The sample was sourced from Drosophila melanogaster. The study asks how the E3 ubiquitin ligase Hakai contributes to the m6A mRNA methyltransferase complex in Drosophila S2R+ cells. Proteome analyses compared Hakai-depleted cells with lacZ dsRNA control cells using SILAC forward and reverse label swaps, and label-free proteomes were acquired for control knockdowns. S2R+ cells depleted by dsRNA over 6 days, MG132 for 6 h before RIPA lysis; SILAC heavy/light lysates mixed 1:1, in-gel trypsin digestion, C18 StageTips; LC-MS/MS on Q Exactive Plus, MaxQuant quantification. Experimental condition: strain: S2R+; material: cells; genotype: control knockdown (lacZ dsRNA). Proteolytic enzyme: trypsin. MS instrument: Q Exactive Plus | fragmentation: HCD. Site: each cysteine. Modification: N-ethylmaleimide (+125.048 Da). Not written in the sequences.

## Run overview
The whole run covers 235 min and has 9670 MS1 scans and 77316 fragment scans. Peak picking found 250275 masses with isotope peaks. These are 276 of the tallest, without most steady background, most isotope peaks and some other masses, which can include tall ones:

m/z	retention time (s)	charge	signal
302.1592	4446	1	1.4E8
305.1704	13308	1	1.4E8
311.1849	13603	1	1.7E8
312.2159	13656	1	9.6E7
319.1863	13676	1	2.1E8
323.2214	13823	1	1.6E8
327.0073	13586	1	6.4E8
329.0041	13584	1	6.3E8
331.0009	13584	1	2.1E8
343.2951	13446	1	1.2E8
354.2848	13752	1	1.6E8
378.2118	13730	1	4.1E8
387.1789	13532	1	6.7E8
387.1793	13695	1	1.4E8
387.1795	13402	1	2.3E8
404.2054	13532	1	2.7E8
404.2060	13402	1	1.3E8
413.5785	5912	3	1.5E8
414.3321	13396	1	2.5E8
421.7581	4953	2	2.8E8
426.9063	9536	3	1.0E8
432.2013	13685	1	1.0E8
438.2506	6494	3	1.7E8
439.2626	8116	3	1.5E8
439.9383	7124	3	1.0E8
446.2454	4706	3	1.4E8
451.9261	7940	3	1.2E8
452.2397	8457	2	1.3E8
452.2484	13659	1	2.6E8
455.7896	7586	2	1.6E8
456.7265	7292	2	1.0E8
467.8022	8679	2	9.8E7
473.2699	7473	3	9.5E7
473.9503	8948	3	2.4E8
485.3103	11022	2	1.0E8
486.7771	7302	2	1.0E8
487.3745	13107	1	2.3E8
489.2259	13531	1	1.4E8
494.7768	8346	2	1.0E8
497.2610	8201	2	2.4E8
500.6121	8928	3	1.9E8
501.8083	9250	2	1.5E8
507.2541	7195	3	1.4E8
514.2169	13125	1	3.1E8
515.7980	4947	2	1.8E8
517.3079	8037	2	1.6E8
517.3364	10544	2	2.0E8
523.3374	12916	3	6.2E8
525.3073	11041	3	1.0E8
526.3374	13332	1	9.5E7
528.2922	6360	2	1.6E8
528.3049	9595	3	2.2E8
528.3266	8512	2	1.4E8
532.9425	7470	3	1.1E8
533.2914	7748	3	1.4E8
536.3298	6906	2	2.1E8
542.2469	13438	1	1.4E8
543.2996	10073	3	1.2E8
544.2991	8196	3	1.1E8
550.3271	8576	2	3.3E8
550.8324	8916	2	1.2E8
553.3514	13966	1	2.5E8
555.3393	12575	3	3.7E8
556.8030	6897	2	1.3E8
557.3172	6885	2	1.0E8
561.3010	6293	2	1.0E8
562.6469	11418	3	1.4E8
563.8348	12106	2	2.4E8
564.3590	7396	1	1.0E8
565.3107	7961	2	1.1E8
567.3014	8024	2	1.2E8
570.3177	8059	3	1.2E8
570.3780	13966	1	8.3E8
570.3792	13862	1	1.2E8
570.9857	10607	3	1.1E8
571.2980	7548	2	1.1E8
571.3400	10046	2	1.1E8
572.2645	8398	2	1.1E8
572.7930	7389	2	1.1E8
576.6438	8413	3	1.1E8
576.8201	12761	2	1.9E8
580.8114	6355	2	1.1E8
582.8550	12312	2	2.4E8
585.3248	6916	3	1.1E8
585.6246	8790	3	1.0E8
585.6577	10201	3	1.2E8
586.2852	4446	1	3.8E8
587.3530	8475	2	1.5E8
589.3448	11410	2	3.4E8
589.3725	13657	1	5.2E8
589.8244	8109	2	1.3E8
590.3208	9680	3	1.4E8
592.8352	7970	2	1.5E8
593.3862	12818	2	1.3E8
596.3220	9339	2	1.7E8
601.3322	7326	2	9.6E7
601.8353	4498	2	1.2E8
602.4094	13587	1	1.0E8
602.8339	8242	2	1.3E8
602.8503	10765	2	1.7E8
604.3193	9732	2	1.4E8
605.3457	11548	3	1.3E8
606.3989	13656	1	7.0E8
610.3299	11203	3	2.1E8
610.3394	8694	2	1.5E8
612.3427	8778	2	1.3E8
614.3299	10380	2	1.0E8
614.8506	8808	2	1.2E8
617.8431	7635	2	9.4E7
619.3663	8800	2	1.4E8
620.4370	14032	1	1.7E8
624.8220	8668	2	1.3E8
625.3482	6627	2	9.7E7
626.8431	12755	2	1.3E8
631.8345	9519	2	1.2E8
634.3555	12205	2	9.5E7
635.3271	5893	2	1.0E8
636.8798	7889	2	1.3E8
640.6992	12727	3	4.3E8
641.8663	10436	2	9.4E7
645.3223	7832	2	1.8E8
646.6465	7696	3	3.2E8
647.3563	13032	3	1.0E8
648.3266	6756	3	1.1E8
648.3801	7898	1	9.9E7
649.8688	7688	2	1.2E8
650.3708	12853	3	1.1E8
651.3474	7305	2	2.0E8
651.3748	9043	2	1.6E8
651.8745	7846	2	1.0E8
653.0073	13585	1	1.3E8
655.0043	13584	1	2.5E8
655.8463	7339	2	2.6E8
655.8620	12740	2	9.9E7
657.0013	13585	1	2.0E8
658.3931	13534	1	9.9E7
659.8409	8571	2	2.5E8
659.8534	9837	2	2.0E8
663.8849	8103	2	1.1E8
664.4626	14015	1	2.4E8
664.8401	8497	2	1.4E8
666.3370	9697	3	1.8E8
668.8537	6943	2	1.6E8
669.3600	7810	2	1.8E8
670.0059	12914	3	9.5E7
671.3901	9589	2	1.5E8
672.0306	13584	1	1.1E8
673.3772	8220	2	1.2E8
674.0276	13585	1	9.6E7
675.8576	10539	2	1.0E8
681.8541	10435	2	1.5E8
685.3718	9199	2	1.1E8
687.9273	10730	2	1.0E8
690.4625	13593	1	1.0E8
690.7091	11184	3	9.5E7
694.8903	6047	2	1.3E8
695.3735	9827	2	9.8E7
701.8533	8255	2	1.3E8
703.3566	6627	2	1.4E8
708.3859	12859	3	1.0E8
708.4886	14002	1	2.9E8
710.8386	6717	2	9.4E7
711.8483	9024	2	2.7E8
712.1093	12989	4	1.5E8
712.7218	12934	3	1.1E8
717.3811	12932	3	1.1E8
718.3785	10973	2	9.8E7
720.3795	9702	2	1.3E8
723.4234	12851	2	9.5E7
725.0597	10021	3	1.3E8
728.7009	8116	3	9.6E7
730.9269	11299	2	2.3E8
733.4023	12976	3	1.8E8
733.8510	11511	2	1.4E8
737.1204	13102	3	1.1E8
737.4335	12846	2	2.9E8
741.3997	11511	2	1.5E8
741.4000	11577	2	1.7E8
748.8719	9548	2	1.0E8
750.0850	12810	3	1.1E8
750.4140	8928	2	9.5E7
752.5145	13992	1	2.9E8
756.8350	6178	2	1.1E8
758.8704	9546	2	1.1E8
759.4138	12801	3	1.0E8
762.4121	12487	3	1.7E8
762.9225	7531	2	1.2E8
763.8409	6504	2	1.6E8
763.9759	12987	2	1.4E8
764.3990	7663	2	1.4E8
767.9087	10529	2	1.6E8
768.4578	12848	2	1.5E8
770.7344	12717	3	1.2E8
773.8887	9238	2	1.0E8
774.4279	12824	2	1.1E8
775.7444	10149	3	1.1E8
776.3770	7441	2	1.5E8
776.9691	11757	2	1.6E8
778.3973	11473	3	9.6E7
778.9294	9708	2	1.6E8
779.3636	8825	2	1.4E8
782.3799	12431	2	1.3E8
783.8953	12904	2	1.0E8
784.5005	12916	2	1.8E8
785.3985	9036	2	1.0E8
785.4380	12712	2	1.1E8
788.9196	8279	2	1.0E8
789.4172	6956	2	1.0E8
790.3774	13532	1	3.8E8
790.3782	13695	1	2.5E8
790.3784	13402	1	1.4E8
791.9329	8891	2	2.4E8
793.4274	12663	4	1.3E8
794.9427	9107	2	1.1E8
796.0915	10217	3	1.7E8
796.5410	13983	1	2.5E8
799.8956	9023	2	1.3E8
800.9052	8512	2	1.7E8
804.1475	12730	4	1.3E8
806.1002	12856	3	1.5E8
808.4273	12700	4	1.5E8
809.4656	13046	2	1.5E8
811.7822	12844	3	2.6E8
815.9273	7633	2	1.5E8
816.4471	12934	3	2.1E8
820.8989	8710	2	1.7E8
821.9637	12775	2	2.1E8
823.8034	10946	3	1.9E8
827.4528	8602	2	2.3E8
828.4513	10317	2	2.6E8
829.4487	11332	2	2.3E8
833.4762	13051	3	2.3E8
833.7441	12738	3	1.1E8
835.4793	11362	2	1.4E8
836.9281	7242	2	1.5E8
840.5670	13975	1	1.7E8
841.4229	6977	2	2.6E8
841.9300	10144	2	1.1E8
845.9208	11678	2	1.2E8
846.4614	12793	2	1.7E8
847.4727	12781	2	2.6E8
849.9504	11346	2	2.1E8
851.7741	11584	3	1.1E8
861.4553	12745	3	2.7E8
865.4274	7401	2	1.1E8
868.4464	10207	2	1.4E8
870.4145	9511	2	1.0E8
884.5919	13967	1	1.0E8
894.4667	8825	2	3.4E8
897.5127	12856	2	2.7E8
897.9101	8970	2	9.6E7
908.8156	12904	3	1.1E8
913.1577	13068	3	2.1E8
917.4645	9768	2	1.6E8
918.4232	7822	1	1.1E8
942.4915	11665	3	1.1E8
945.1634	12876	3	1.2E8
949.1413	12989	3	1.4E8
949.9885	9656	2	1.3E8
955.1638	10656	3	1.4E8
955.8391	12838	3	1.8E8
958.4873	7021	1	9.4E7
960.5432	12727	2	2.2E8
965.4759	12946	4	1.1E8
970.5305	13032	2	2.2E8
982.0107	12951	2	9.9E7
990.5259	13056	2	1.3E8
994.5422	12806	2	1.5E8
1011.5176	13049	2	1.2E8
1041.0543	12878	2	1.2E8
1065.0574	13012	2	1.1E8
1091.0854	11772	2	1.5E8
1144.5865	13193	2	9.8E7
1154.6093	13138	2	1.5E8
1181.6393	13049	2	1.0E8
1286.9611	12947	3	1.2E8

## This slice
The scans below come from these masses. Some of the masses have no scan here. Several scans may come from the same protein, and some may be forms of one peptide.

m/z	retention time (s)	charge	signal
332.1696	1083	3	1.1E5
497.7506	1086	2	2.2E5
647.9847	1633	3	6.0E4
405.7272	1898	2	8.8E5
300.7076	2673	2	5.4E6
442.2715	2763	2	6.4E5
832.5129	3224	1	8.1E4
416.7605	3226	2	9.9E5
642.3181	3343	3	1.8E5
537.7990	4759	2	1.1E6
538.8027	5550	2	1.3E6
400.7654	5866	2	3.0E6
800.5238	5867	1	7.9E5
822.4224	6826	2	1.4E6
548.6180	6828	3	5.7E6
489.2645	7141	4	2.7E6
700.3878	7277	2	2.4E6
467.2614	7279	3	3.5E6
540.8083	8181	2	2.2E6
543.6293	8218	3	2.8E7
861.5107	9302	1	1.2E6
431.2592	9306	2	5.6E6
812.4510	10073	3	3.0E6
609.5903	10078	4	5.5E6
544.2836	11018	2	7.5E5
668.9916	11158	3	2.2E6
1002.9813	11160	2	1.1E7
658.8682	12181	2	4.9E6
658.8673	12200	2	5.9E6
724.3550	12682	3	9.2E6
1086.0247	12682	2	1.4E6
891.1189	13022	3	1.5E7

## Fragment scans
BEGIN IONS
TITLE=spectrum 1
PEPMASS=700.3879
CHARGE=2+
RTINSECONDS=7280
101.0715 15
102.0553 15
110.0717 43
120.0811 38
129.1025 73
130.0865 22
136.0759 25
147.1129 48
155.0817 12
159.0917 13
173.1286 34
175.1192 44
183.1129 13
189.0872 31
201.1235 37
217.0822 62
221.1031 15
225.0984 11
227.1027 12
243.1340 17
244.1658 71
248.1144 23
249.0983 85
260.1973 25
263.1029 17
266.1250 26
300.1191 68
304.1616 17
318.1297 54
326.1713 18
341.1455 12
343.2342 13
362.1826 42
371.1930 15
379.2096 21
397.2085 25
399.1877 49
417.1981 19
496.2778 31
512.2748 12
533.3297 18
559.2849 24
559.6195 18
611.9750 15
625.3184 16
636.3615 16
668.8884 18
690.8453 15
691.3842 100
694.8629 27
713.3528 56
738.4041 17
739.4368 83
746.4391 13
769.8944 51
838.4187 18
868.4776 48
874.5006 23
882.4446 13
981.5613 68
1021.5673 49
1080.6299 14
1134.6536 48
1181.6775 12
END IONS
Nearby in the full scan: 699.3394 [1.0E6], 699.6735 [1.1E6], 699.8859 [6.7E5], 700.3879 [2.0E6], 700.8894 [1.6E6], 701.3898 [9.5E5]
Peaks accounted for:
a1: 101.0715
immonium H: 110.0717
immonium F: 120.0811
y1-H2O: 129.1025
y1-NH3: 130.0865
y1: 147.1129
b2-H2O: 248.1144
b2-NH3: 249.0983
y2: 260.1973
b2: 266.1250
b3-NH3: 362.1826
b3: 379.2096
y5: 533.3297
y11++: 636.3615
prec-H2O++: 691.3842
y7: 746.4391
y8: 874.5006
y9: 1021.5673
y10: 1134.6536
Candidates:
1. QHLFQNVSSVLK (very high, 99%)

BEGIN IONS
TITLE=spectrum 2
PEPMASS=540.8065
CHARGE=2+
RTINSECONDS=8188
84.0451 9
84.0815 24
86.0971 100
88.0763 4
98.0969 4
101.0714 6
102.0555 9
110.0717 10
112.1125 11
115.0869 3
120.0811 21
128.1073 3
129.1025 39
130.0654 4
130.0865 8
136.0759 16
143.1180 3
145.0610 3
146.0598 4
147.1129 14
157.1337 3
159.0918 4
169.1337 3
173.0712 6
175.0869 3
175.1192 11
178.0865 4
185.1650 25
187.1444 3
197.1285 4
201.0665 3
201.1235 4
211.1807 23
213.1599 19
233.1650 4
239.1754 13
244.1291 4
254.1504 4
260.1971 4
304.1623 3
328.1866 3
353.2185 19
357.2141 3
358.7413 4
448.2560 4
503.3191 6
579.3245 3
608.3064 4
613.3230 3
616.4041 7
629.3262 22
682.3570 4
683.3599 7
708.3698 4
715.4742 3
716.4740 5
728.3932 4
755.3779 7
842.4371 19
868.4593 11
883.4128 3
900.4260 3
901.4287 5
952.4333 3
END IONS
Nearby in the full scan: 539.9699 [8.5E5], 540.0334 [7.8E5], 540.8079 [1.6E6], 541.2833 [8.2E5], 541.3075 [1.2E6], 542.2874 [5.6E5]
Peaks accounted for:
immonium E-H2O: 84.0451
immonium L/I: 86.0971
a1: 98.0969
immonium E: 102.0555
y1: 175.1192
a2: 211.1807
b2: 239.1754
y2: 304.1623
b3: 353.2185
y5: 629.3262
y6: 728.3932
y7: 842.4371
Candidates:
1. [Delta:H(2)C(2)]-VLNVPVEER (high, 85%)
2. something else (very low, 15%)

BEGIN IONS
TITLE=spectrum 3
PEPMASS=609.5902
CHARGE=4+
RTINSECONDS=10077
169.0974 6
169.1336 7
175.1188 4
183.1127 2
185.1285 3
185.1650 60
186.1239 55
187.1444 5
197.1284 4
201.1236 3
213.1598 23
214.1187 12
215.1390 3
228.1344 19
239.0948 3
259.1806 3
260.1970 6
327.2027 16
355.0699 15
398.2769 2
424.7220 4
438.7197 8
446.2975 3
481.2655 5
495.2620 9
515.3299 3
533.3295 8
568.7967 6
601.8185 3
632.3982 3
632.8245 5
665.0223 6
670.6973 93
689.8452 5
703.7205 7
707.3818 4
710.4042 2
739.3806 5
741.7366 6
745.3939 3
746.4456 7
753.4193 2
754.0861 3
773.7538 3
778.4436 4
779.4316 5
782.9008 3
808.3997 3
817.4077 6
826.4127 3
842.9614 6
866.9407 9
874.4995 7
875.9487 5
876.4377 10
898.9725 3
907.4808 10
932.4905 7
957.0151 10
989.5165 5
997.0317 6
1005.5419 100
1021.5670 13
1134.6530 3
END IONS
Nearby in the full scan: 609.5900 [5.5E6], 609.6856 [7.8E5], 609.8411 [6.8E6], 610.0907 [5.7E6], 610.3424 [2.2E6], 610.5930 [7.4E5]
Against scan 1, this peptide measures about 1035.57 Da heavier. Shared peaks include scan 1's y2, y5, y7, y8, y9 and y10.
Peaks accounted for:
int(VP-CO): 169.1336
a2: 185.1650
int(NV-CO): 186.1239
int(VP): 197.1284
b2: 213.1598
int(NV): 214.1187
y4-NH3++: 215.1390
int(LN): 228.1344
y2: 260.1970
b3: 327.2027
y4: 446.2975
y5: 533.3295
y6: 632.3982
y17+++: 670.6973
y18+++: 703.7205
y19+++: 741.7366
y7: 746.4456
y13++: 778.4436
y20+++: 779.4316
y14++: 842.9614
y8: 874.4995
y15-NH3++: 898.9725
y15++: 907.4808
y16++: 957.0151
y17-NH3++: 997.0317
y17++: 1005.5419
y9: 1021.5670
y10: 1134.6530
Candidates:
1. VLNVPVEERQHLFQNVSSVLK (very high, 99%)

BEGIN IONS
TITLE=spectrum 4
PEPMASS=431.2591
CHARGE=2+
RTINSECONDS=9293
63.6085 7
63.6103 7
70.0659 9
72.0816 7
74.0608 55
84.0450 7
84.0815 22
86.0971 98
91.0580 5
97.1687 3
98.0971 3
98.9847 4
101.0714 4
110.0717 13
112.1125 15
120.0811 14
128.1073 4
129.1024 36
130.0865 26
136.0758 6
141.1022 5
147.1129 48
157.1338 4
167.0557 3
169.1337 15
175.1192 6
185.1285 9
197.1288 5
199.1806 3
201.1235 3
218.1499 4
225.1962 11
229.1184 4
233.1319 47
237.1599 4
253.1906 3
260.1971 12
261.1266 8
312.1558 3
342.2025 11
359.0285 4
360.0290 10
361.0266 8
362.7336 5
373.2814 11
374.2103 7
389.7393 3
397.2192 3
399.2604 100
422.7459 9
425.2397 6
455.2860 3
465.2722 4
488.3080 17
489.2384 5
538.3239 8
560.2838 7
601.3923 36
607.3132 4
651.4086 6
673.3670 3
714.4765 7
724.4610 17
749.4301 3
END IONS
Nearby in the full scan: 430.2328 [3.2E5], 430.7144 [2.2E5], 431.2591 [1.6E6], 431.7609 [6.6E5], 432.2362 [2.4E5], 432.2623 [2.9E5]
Peaks accounted for:
immonium K-NH3: 84.0815
immonium L/I: 86.0971
y1-H2O: 129.1024
y1-NH3: 130.0865
y1: 147.1129
b2-CH4SO: 197.1288
a2: 233.1319
y2: 260.1971
b2: 261.1266
int(LLD): 342.2025
y3: 373.2814
b3: 374.2103
prec-CH4SO++: 399.2604
prec-NH3++: 422.7459
b4-CH4SO: 425.2397
int(LLDL): 455.2860
y4: 488.3080
b4: 489.2384
b5-CH4SO: 538.3239
y5: 601.3923
b6-CH4SO: 651.4086
y6: 714.4765
Candidates:
1. M[Oxidation]LLDLLK (very high, 98%)

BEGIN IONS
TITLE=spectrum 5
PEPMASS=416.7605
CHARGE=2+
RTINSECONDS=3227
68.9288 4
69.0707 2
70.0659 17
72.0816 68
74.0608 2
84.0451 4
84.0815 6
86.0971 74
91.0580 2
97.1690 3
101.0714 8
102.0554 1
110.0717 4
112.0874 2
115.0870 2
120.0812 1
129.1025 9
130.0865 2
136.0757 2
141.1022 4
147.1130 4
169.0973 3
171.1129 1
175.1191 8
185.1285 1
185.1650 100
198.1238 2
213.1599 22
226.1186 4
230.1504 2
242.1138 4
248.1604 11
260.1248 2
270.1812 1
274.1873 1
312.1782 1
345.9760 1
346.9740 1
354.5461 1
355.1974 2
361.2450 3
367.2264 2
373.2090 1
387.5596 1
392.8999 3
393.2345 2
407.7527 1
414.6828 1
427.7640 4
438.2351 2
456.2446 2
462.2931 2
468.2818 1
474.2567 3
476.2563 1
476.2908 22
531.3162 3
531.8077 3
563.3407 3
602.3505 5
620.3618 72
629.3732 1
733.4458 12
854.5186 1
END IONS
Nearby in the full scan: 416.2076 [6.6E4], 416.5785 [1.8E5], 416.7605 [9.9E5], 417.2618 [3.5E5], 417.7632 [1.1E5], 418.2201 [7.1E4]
Peaks accounted for:
immonium V: 72.0816
immonium T: 74.0608
immonium K-NH3: 84.0815
immonium L/I: 86.0971
y1-H2O: 129.1025
y1-NH3: 130.0865
y1: 147.1130
int(IG): 171.1129
a2: 185.1650
b2: 213.1599
y2-H2O: 230.1504
int(GTT-H2O): 242.1138
y2: 248.1604
int(GTT): 260.1248
b3: 270.1812
y3: 361.2450
y7++: 367.2264
int(IGTT): 373.2090
prec-H2O++: 407.7527
y4: 462.2931
y5: 563.3407
y6-H2O: 602.3505
y6: 620.3618
y7: 733.4458
Candidates:
1. VIGTTITK (very high, 99%)

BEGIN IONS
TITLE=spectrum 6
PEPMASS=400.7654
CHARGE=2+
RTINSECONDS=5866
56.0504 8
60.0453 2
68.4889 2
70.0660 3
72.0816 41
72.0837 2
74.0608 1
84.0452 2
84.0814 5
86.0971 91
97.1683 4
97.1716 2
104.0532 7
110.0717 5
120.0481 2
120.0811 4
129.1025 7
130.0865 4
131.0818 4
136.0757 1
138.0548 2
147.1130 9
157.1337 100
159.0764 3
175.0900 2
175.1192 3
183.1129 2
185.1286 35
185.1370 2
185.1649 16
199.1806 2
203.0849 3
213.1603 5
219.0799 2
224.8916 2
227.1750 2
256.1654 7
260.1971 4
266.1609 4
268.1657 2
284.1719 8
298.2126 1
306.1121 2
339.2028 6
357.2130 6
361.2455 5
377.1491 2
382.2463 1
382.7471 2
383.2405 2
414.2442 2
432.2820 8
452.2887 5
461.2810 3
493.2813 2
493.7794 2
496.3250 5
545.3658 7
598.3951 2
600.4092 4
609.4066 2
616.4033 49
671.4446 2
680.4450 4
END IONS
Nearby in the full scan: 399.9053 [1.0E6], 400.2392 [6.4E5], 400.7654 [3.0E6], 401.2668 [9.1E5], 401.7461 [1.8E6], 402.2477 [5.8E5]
Peaks accounted for:
immonium T: 74.0608
immonium K-NH3: 84.0814
immonium L/I: 86.0971
y1-H2O: 129.1025
y1-NH3: 130.0865
y1: 147.1130
a2: 157.1337
b2: 185.1286
b3: 256.1654
y2: 260.1971
int(IAL): 298.2126
int(ALAT): 357.2130
y3: 361.2455
y4: 432.2820
y5: 545.3658
y6-H2O: 598.3951
y6: 616.4033
Candidates:
1. AIALATIK (very high, 99%)
Probably mixed in: VLSAM[Oxidation]AIIVHK [z=3] - b2 213.1603, y2 284.1719, y3 383.2405, y4 496.3250, y5 609.4066, y6 680.4450

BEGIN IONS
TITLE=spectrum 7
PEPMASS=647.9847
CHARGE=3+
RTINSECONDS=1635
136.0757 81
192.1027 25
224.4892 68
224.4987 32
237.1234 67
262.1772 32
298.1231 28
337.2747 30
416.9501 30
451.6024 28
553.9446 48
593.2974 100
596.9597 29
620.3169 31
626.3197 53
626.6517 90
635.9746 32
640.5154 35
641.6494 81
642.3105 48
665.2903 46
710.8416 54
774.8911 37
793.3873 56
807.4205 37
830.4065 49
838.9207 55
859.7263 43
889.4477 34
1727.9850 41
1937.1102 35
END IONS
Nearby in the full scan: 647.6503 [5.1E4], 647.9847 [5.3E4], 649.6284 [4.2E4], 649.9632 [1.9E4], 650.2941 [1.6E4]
Peaks accounted for:
immonium Y: 136.0757
a2: 237.1234
y14+++: 593.2974
prec-CH4SO+++: 626.3197
prec-CH4SO+++ isotope: 626.6517
prec-H2O+++: 641.6494
y5: 665.2903
y11++: 710.8416
y12++: 774.8911
y6: 793.3873
y13-NH3++: 830.4065
y13++: 838.9207
y14++: 889.4477
Candidates:
1. YTQKQEEQIKNQM[Oxidation]EK as its M+1 isotope (high, 90%)

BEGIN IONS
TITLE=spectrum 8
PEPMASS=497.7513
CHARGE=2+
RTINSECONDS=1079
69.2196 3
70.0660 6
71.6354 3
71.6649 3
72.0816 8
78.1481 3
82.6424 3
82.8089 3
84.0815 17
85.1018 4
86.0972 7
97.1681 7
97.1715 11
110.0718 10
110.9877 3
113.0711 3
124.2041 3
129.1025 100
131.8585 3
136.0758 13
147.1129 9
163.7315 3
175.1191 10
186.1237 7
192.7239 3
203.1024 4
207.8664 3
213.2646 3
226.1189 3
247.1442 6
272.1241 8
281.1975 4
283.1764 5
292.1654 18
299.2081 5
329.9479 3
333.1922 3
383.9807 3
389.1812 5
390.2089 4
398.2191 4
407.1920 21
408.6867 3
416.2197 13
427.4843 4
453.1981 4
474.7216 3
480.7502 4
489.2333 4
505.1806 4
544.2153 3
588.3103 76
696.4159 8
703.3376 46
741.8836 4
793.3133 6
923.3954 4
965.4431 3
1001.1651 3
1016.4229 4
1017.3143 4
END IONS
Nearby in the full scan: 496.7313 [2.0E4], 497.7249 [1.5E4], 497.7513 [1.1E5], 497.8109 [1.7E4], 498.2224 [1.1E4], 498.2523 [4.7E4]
Peaks accounted for:
immonium P: 70.0660
immonium K-NH3: 84.0815
immonium Y: 136.0758
y1: 175.1191
b2: 292.1654
b3-H2O: 389.1812
y3: 390.2089
b3: 407.1920
y7++: 416.2197
prec-NH3++: 489.2333
y5: 588.3103
y6: 703.3376
Candidates:
1. YKDPTSQR (very high, 98%)

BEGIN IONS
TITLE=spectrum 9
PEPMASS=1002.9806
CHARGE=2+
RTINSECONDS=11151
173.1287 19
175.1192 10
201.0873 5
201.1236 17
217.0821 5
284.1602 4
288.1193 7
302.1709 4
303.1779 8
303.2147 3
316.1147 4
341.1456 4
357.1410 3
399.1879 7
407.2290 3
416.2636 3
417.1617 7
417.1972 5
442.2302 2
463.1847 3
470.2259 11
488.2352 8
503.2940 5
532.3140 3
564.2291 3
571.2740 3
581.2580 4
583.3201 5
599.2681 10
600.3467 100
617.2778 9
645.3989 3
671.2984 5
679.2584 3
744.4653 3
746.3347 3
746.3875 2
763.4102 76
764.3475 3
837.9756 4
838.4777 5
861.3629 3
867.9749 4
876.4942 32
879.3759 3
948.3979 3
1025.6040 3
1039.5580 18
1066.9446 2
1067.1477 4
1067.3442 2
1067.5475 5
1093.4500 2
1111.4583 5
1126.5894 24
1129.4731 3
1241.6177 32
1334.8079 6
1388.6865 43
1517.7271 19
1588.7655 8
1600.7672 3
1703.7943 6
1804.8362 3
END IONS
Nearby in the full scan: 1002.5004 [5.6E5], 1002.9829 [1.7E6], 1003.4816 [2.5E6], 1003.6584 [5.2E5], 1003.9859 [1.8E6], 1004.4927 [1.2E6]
Peaks accounted for:
a2: 173.1287
y1: 175.1192
int(AE): 201.0873
b2: 201.1236
int(TD): 217.0821
b3-H2O: 284.1602
int(TDA): 288.1193
b3: 302.1709
y2: 303.1779
int(DAE): 316.1147
b4-H2O: 399.1879
y3: 416.2636
int(TDAE): 417.1617
b4: 417.1972
int(DAEF): 463.1847
b5-H2O: 470.2259
b5: 488.2352
y4: 503.2940
y5-NH3: 583.3201
b6-H2O: 599.2681
y5: 600.3467
b6: 617.2778
b7-H2O: 746.3347
y6-NH3: 746.3875
y6: 763.4102
b7: 764.3475
b8-H2O: 861.3629
y7: 876.4942
b8: 879.3759
b9-H2O: 948.3979
y8: 1039.5580
b10-H2O: 1111.4583
y9: 1126.5894
b10: 1129.4731
y10: 1241.6177
y11: 1388.6865
y12: 1517.7271
y13: 1588.7655
y14: 1703.7943
y15: 1804.8362
Candidates:
1. SLTDAEFDSYIYPSLQR (very high, 99%)

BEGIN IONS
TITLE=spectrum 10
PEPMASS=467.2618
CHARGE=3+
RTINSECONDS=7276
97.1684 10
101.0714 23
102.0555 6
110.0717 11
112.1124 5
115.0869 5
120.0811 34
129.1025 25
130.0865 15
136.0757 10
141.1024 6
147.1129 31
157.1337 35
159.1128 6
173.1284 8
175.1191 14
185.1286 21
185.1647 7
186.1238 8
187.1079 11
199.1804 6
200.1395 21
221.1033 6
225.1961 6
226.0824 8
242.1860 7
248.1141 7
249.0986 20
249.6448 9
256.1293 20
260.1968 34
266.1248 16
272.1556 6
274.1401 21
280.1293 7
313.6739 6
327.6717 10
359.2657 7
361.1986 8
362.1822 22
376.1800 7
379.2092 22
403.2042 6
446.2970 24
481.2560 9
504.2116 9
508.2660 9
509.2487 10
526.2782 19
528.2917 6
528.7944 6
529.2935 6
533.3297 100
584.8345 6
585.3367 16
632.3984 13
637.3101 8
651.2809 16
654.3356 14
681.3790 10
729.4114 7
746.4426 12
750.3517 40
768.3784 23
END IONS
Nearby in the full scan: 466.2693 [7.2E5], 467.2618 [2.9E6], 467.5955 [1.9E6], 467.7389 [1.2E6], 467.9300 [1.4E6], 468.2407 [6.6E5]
Same neutral mass as scan 1, at another charge and at about the same time. Recurring here: that scan's b2, b3, y1, y2, y5 and y7.
Peaks accounted for:
a1: 101.0714
immonium H: 110.0717
immonium F: 120.0811
y1-H2O: 129.1025
y1-NH3: 130.0865
y1: 147.1129
int(VS-CO): 159.1128
int(VS): 187.1079
y2-H2O: 242.1860
b2-H2O: 248.1141
b2-NH3: 249.0986
int(VSS-H2O): 256.1293
y2: 260.1968
b2: 266.1248
int(VSS): 274.1401
b5++: 327.6717
y3: 359.2657
b3-H2O: 361.1986
b3-NH3: 362.1822
b6-NH3++: 376.1800
b3: 379.2092
y4: 446.2970
b4-H2O: 508.2660
b4-NH3: 509.2487
b4: 526.2782
y5: 533.3297
y6: 632.3984
b5-NH3: 637.3101
b5: 654.3356
y7-NH3: 729.4114
y7: 746.4426
b6: 768.3784
Candidates:
1. QHLFQNVSSVLK (very high, 99%)

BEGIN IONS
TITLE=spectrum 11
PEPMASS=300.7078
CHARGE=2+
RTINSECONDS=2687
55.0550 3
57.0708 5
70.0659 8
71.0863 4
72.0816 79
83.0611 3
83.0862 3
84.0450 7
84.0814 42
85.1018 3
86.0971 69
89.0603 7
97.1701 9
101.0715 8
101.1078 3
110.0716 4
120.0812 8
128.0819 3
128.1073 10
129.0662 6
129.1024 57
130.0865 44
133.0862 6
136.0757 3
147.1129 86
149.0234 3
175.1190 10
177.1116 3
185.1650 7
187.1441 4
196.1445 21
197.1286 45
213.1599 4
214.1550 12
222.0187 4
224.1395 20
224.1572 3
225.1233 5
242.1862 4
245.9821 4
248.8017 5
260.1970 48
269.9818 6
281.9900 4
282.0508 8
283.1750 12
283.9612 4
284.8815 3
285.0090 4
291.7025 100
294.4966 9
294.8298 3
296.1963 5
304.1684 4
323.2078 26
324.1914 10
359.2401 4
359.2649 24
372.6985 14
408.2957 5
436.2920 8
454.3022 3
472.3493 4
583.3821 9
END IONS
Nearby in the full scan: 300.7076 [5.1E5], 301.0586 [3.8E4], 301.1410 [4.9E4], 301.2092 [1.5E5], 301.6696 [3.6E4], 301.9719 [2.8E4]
Peaks accounted for: no assignments
Candidates: unidentified

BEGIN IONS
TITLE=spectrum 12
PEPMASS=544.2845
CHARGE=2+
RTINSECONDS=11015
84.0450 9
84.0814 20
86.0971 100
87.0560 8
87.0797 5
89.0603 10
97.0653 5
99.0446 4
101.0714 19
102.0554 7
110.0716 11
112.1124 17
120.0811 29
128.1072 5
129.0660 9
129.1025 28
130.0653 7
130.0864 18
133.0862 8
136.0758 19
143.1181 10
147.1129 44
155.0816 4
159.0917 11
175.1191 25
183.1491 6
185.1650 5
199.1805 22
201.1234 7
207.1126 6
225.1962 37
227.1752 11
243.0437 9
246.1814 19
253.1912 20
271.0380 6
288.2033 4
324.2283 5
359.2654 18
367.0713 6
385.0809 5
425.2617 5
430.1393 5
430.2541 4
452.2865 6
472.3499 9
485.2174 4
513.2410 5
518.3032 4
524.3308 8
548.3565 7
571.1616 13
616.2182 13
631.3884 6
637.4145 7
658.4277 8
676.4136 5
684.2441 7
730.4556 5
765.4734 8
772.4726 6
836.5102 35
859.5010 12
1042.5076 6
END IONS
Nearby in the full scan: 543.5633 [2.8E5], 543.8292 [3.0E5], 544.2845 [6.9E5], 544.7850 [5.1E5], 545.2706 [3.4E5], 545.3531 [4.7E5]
Peaks accounted for:
immonium K-NH3: 84.0814
immonium L/I: 86.0971
immonium N: 87.0560
y1-H2O: 129.1025
y1-NH3: 130.0864
y1: 147.1129
immonium W: 159.0917
y2: 246.1814
y3: 359.2654
b3: 430.1393
y7++: 430.2541
y4: 472.3499
b4: 616.2182
y5: 658.4277
y6: 772.4726
y7: 859.5010
Candidates:
1. CSNWIIVK (very high, 99%)

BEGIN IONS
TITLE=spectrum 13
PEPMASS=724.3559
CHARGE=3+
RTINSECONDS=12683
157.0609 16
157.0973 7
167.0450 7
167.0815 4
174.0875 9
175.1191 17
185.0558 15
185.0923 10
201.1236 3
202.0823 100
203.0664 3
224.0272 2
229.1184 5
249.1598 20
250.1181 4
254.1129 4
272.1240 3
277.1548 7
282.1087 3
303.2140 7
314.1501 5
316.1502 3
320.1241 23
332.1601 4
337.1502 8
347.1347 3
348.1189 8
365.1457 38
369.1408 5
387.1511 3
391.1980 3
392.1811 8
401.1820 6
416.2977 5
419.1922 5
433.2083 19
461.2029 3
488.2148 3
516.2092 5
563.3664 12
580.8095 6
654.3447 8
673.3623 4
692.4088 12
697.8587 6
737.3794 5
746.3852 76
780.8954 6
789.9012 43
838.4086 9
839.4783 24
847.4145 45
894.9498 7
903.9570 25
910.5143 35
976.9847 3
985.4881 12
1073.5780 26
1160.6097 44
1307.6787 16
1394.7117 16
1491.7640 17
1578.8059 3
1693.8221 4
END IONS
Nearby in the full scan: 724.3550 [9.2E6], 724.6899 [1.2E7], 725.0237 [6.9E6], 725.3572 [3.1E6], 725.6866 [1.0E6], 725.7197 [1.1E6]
Peaks accounted for:
int(SP-CO): 157.0973
int(SP-H2O): 167.0815
a2: 174.0875
y1: 175.1191
b2-NH3: 185.0558
int(SP): 185.0923
int(LD-CO): 201.1236
b2: 202.0823
int(DS): 203.0664
int(LD): 229.1184
int(YL-CO): 249.1598
int(SPS-H2O): 254.1129
int(SPS): 272.1240
int(YL): 277.1548
y2: 303.2140
int(PSF-H2O): 314.1501
int(LDS): 316.1502
int(PSF): 332.1601
a3: 337.1502
b3-H2O: 347.1347
b3-NH3: 348.1189
b3: 365.1457
int(DSPS): 387.1511
int(NYL): 391.1980
int(YLD): 392.1811
y3: 416.2977
int(SPSF): 419.1922
b4-NH3: 461.2029
y4: 563.3664
y9++: 580.8095
y10++: 654.3447
y5: 692.4088
y11++: 697.8587
y12-H2O++: 737.3794
y12++: 746.3852
y13-H2O++: 780.8954
y13++: 789.9012
y14-H2O++: 838.4086
y6: 839.4783
y14++: 847.4145
y15-H2O++: 894.9498
y15++: 903.9570
y7: 910.5143
y16++: 985.4881
y8: 1073.5780
y9: 1160.6097
y10: 1307.6787
y11: 1394.7117
y12: 1491.7640
y13: 1578.8059
y14: 1693.8221
Candidates:
1. SNYLDSPSFSYAFEFLKR (very high, 99%)

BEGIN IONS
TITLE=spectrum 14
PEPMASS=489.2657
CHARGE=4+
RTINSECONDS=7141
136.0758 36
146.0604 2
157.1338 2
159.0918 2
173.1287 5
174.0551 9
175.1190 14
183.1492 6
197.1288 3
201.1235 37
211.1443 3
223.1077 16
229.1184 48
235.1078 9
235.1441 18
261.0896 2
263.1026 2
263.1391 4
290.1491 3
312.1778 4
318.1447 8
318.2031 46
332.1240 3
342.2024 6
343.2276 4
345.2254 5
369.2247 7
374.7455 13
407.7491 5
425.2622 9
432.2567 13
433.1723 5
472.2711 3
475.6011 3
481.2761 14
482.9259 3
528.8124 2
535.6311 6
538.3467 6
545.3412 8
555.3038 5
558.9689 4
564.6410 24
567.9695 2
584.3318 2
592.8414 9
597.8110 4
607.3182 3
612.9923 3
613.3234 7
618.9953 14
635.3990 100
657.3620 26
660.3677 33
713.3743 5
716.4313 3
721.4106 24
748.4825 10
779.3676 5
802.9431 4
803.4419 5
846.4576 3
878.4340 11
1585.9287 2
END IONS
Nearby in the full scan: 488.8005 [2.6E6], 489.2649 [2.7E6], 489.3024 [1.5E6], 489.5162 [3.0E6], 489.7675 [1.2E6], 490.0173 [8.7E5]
Peaks accounted for:
immonium Y: 136.0758
y1: 175.1190
a2: 235.1441
b2: 263.1391
y5++: 343.2276
y6++: 407.7491
y7++: 472.2711
y11+++: 481.2761
y8++: 528.8124
y12+++: 535.6311
y13+++: 564.6410
y9-NH3++: 584.3318
y9++: 592.8414
y14+++: 618.9953
y10++: 657.3620
y11++: 721.4106
y12++: 802.9431
y12++ isotope: 803.4419
y13++: 846.4576
Candidates:
1. VYSYKEQLEEIQLRR (very high, 99%)
Probably mixed in: DIIPIIHR [z=2] - b2 229.1184, y2 312.1778, b3 342.2024, y3 425.2622, y4 538.3467, y5 635.3990, y6 748.4825

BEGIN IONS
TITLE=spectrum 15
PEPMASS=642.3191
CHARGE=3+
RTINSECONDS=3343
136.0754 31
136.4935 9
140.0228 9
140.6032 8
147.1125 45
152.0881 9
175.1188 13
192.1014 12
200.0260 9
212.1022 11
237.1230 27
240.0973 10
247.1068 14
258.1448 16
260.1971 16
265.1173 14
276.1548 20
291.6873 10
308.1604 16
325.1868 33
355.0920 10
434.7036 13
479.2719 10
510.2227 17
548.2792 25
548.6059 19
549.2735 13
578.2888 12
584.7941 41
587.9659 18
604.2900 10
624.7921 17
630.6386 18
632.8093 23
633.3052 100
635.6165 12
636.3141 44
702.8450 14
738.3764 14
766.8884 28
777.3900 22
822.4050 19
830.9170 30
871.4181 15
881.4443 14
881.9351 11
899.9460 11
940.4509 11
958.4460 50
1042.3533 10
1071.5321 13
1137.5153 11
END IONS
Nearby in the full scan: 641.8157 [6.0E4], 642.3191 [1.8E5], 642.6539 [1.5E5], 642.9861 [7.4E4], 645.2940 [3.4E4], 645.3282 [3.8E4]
Peaks accounted for:
immonium Y: 136.0754
y1: 147.1125
a2: 237.1230
b2-H2O: 247.1068
y2-H2O: 258.1448
b2: 265.1173
y2: 276.1548
y14+++: 587.9659
prec-H2O+++: 636.3141
y11++: 702.8450
y12++: 766.8884
y6: 777.3900
y13-NH3++: 822.4050
y13++: 830.9170
y14++: 881.4443
Candidates:
1. YTQKQEEQIKNQMEK (very high, 98%)

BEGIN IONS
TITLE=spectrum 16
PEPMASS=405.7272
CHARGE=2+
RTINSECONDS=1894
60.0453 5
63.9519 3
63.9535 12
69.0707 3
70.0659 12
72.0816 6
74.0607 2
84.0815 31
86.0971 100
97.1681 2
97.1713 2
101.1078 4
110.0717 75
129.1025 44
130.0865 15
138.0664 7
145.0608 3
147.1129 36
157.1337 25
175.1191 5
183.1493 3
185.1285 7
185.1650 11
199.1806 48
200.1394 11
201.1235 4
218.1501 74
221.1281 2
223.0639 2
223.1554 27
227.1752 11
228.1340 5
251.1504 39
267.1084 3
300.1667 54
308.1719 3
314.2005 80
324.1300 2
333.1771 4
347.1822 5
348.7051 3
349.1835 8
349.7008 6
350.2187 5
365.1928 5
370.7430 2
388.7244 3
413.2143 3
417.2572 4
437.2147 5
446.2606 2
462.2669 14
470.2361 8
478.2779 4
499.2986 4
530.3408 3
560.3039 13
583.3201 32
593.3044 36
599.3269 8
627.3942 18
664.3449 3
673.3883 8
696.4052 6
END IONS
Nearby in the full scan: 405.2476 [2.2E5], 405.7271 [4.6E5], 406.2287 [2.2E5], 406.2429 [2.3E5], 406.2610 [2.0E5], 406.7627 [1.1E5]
Peaks accounted for:
immonium K-NH3: 84.0815
immonium L/I: 86.0971
immonium K: 101.1078
immonium H: 110.0717
y1-H2O: 129.1025
y1-NH3: 130.0865
y1: 147.1129
y2-H2O: 200.1394
y2-NH3: 201.1235
y2: 218.1501
a2: 223.1554
int(LN): 228.1340
b2: 251.1504
y3: 333.1771
b3-H2O: 347.1822
b3: 365.1928
y4: 446.2606
b4: 478.2779
y5: 560.3039
b5: 593.3044
b6: 664.3449
y6: 673.3883
Candidates:
1. HLNLDAK (very high, 99%)
Probably mixed in: LVHISSR [z=2] - y1 175.1191, y3 349.1835, b3 350.2187, y4 462.2669, y5 599.3269

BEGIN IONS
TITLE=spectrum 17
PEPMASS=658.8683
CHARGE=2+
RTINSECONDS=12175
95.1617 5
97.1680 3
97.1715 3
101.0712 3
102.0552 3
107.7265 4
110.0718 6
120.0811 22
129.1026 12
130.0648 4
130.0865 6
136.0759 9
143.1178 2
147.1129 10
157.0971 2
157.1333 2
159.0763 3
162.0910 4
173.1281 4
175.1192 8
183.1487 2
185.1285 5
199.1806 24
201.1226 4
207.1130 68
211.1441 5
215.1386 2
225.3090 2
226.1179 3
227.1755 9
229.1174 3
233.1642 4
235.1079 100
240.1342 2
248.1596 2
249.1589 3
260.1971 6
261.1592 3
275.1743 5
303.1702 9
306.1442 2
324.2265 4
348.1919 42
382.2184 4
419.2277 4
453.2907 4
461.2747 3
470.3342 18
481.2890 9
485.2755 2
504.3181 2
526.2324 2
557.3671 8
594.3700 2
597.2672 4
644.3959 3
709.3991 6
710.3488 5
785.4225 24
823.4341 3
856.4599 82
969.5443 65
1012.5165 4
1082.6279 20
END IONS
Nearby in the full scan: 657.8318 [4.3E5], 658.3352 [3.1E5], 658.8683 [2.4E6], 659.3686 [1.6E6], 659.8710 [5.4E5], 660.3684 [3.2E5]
Peaks accounted for:
immonium F: 120.0811
y1-H2O: 129.1026
y1-NH3: 130.0865
y1: 147.1129
int(IA-CO): 157.1333
int(PL-CO): 183.1487
int(IA): 185.1285
int(II-CO): 199.1806
a2: 207.1130
int(PL): 211.1441
int(II): 227.1755
int(FI-CO): 233.1642
b2: 235.1079
y2: 260.1971
int(FI): 261.1592
int(PLL): 324.2265
b3: 348.1919
b4: 461.2747
y4: 470.3342
y8++: 485.2755
int(CSPL): 526.2324
y5: 557.3671
y6: 785.4225
y7: 856.4599
y8: 969.5443
y9: 1082.6279
Candidates:
1. SFIIACSPLLK (very high, 99%)

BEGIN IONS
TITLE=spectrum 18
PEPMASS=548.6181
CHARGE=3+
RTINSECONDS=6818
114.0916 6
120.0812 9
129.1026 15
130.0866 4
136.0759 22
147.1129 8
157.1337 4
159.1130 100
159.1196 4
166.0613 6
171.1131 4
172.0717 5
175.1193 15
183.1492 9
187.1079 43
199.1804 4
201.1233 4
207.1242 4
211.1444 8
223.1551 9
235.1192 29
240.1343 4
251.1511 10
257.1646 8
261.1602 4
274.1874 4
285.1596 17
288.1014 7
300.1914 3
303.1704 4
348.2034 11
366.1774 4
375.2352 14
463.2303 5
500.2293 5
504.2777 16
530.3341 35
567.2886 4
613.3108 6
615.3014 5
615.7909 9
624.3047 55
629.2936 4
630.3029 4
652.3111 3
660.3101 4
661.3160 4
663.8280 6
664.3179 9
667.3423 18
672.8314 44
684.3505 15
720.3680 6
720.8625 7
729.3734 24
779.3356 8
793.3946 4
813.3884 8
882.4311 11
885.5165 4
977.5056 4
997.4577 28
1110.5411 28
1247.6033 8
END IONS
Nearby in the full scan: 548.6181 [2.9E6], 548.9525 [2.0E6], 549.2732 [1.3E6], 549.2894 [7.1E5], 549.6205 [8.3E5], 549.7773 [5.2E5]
Peaks accounted for:
immonium Y: 136.0759
a2: 159.1130
y1: 175.1193
int(IP-CO): 183.1492
b2: 187.1079
int(TV): 201.1233
int(PH-CO): 207.1242
int(IP): 211.1444
int(HI-CO): 223.1551
int(PH): 235.1192
int(HI): 251.1511
y2: 274.1874
b3: 300.1914
int(IPH): 348.2034
int(HID): 366.1774
y3: 375.2352
int(PHID): 463.2303
y4: 504.2777
y10-H2O++: 615.3014
y10-NH3++: 615.7909
y10++: 624.3047
y11-H2O++: 663.8280
y11-NH3++: 664.3179
y5: 667.3423
y11++: 672.8314
y12-H2O++: 720.3680
y12-NH3++: 720.8625
y12++: 729.3734
y7: 882.4311
b9: 977.5056
y8: 997.4577
y9: 1110.5411
y10: 1247.6033
Candidates:
1. SVIPHIDSQYETVR (very high, 99%)

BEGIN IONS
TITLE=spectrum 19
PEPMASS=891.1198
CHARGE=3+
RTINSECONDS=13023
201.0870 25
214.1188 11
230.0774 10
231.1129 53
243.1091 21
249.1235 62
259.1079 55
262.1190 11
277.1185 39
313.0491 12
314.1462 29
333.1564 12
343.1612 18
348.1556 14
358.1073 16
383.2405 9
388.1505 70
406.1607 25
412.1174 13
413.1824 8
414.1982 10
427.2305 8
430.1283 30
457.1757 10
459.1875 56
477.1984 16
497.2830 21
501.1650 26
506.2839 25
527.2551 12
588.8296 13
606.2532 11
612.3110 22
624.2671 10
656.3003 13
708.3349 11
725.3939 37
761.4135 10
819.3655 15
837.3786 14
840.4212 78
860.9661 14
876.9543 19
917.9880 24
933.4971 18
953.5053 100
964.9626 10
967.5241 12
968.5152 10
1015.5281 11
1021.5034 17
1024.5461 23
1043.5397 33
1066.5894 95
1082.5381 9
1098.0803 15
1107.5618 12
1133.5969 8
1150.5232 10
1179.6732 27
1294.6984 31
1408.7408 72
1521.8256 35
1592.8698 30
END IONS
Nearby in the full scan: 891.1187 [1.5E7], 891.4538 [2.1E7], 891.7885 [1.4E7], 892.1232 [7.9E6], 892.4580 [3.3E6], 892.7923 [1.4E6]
Peaks accounted for:
int(EA): 201.0870
int(NV): 214.1188
int(ND): 230.0774
int(NQ): 243.1091
a2: 249.1235
b2-H2O: 259.1079
int(FN): 262.1190
b2: 277.1185
int(NQA): 314.1462
int(AFN): 333.1564
int(IND): 343.1612
int(FEA): 348.1556
y3: 383.2405
b3-H2O: 388.1505
b3: 406.1607
int(AIND): 414.1982
int(NQAI): 427.2305
b4-H2O: 459.1875
b4: 477.1984
y4: 497.2830
b5-H2O: 606.2532
y5: 612.3110
b5: 624.2671
y6: 725.3939
y13++: 761.4135
b7-H2O: 819.3655
b7: 837.3786
y7: 840.4212
y15++: 860.9661
y16++: 917.9880
y8: 953.5053
y17++: 967.5241
y18++: 1024.5461
y9: 1066.5894
y19++: 1098.0803
y20++: 1133.5969
b10: 1150.5232
y10: 1179.6732
y11: 1294.6984
y12: 1408.7408
y13: 1521.8256
y14: 1592.8698
Candidates:
1. EFEAFNVNQAINDIIIDLDNHVK (very high, 99%)

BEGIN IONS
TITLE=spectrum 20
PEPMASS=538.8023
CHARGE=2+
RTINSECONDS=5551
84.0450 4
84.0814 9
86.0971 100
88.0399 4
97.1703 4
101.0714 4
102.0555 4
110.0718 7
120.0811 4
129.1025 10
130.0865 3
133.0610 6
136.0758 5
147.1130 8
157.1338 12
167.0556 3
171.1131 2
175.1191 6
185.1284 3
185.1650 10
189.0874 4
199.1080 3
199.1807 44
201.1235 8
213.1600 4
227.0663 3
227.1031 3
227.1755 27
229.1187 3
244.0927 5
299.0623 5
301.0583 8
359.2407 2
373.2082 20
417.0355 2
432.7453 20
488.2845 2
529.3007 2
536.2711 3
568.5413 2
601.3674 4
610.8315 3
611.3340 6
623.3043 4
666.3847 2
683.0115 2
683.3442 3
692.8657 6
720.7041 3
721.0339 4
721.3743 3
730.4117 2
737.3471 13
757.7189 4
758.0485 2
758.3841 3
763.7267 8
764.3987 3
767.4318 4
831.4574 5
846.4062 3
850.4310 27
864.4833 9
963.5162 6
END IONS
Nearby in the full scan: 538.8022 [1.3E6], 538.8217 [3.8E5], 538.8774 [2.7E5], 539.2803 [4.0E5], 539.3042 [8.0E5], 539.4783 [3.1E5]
Peaks accounted for:
immonium E-H2O: 84.0450
immonium K-NH3: 84.0814
immonium L/I: 86.0971
immonium E: 102.0555
y1-H2O: 129.1025
y1-NH3: 130.0865
immonium Y: 136.0758
y1: 147.1130
int(PE-CO): 199.1080
a2: 199.1807
int(PE): 227.1031
b2: 227.1755
y3: 373.2082
y4: 536.2711
y5: 623.3043
y6: 737.3471
y7: 850.4310
y8: 963.5162
Candidates:
1. ILINSYPEK (very high, 99%)

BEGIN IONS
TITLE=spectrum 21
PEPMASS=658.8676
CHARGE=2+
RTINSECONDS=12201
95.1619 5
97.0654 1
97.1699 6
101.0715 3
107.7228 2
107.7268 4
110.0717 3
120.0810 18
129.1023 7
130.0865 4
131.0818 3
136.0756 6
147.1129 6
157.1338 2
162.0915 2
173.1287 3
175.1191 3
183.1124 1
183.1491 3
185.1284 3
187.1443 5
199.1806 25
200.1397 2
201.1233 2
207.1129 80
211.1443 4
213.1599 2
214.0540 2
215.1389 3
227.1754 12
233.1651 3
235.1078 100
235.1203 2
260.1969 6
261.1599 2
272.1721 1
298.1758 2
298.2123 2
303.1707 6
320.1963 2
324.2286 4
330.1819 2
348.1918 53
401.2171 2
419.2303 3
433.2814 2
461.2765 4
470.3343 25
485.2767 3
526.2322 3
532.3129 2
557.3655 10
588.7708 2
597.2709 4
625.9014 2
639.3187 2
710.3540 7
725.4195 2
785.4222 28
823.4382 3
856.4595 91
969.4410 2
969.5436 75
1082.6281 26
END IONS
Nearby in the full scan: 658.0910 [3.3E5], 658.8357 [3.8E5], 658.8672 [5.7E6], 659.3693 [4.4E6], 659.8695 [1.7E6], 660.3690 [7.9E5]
The same precursor as scan 17 and at about the same time. The peaks in common include that scan's y2, y4, y5, y6, y7, y8, y8++ and y9.
Peaks accounted for:
immonium F: 120.0810
y1-H2O: 129.1023
y1-NH3: 130.0865
y1: 147.1129
int(IA-CO): 157.1338
int(PL-CO): 183.1491
int(IA): 185.1284
int(II-CO): 199.1806
a2: 207.1129
int(PL): 211.1443
int(II): 227.1754
int(FI-CO): 233.1651
b2: 235.1078
y2: 260.1969
int(FI): 261.1599
int(SPL): 298.1758
int(IIA): 298.2123
a3: 320.1963
int(PLL): 324.2286
b3-H2O: 330.1819
b3: 348.1918
a4: 433.2814
b4: 461.2765
y4: 470.3343
y8++: 485.2767
int(CSPL): 526.2322
b5: 532.3129
y5: 557.3655
y6: 785.4222
y7: 856.4595
y8: 969.5436
y9: 1082.6281
Candidates:
1. SFIIACSPLLK (very high, 99%)

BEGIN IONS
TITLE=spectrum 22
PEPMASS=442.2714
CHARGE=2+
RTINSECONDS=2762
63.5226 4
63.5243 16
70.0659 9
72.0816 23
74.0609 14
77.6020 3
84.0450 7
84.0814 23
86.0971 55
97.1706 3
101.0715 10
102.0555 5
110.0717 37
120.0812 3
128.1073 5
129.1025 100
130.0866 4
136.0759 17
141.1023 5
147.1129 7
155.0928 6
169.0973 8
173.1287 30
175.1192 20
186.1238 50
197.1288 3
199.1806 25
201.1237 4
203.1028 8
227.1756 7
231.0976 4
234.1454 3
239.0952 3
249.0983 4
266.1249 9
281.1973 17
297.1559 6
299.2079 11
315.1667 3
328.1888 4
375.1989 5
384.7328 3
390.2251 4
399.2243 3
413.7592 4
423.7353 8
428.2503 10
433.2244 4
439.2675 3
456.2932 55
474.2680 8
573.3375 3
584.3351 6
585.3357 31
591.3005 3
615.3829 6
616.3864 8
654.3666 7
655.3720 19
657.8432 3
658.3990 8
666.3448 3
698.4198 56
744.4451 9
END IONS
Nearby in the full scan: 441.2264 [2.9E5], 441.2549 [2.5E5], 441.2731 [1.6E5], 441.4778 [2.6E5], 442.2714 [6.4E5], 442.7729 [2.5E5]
Peaks accounted for:
immonium P: 70.0659
immonium E-H2O: 84.0450
immonium K-NH3: 84.0814
immonium L/I: 86.0971
immonium E: 102.0555
b2-NH3: 169.0973
y1: 175.1192
b2: 186.1238
b3-H2O: 281.1973
b3: 299.2079
y7++: 413.7592
b4: 428.2503
y4-NH3: 439.2675
y4: 456.2932
y5: 585.3357
y6: 698.4198
Candidates:
1. GKLEPLAR (very high, 99%)

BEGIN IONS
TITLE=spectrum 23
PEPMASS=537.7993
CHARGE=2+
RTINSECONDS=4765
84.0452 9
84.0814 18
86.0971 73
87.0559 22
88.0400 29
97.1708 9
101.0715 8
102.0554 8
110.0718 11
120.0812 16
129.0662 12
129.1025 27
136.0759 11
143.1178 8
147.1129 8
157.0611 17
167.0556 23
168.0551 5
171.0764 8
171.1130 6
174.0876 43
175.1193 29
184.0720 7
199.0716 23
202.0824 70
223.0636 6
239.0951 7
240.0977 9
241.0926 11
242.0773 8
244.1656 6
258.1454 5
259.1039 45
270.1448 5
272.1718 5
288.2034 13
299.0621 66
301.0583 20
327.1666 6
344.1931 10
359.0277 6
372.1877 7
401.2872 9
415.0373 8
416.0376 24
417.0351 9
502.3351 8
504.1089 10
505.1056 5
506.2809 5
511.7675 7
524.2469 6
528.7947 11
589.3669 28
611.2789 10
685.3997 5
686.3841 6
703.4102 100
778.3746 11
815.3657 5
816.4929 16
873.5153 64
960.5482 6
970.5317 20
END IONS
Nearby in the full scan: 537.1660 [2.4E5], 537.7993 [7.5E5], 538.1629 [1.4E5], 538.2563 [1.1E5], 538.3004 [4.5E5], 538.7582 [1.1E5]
Peaks accounted for:
immonium L/I: 86.0971
a1: 87.0559
int(GI-CO): 143.1178
int(GI): 171.1130
a2: 174.0876
y1: 175.1193
b2-H2O: 184.0720
b2: 202.0824
b3-H2O: 241.0926
b3-NH3: 242.0773
int(SGI): 258.1454
b3: 259.1039
y2: 288.2034
a4: 344.1931
b4: 372.1877
y3: 401.2872
y4: 502.3351
prec-H2O++: 528.7947
y5: 589.3669
y6-H2O: 685.3997
y6-NH3: 686.3841
y6: 703.4102
y7: 816.4929
y8: 873.5153
y9: 960.5482
Candidates:
1. NSGINSTIIR (very high, 99%)

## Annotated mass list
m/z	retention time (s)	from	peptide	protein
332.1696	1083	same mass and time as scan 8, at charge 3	YKDPTSQR	l(3)80Fj
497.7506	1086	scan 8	YKDPTSQR	l(3)80Fj
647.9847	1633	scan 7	YTQKQEEQIKNQM[Oxidation]EK as its M+1 isotope	l(3)80Fj
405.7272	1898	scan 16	HLNLDAK	l(3)80Fj
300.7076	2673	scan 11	unassigned	-
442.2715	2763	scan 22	GKLEPLAR	l(3)80Fj
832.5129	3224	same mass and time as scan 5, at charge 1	VIGTTITK	l(3)80Fj
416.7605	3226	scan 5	VIGTTITK	l(3)80Fj
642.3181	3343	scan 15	YTQKQEEQIKNQMEK	l(3)80Fj
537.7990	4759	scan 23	NSGINSTIIR	l(3)80Fj
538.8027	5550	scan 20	ILINSYPEK	l(3)80Fj
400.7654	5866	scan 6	AIALATIK	l(3)80Fj
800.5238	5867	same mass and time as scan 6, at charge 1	AIALATIK	l(3)80Fj
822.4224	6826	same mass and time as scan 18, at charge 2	SVIPHIDSQYETVR	l(3)80Fj
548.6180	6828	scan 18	SVIPHIDSQYETVR	l(3)80Fj
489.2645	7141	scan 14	VYSYKEQLEEIQLRR	l(3)80Fj
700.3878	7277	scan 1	QHLFQNVSSVLK	l(3)80Fj
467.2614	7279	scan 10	QHLFQNVSSVLK	l(3)80Fj
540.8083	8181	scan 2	[Delta:H(2)C(2)]-VLNVPVEER	l(3)80Fj
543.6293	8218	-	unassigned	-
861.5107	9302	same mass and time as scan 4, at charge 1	M[Oxidation]LLDLLK	l(3)80Fj
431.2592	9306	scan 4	M[Oxidation]LLDLLK	l(3)80Fj
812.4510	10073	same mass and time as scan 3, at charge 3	VLNVPVEERQHLFQNVSSVLK	l(3)80Fj
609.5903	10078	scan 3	VLNVPVEERQHLFQNVSSVLK	l(3)80Fj
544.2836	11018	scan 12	CSNWIIVK	l(3)80Fj
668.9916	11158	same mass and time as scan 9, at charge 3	SLTDAEFDSYIYPSLQR	l(3)80Fj
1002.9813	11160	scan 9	SLTDAEFDSYIYPSLQR	l(3)80Fj
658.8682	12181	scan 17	SFIIACSPLLK	l(3)80Fj
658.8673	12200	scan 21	SFIIACSPLLK	l(3)80Fj
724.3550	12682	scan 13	SNYLDSPSFSYAFEFLKR	l(3)80Fj
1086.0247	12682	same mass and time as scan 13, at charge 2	SNYLDSPSFSYAFEFLKR	l(3)80Fj
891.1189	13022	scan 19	EFEAFNVNQAINDIIIDLDNHVK	l(3)80Fj

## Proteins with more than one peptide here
- Scans 1, 2, 3, 4, 5, 6, 7, 8, 9, 10, 12, 13, 14, 15, 16, 17, 18, 19, 20, 21, 22 and 23: 19 peptides of Lethal (3) 80Fj, isoform A (l(3)80Fj, Q7PLL6). These scans cover residues 17-47, 52-67, 238-265, 326-333, 541-549, 552-559, 676-682, 760-773, 780-794, 811-825, 903-910, 921-961 and 1005-1011 of its 2630 residues.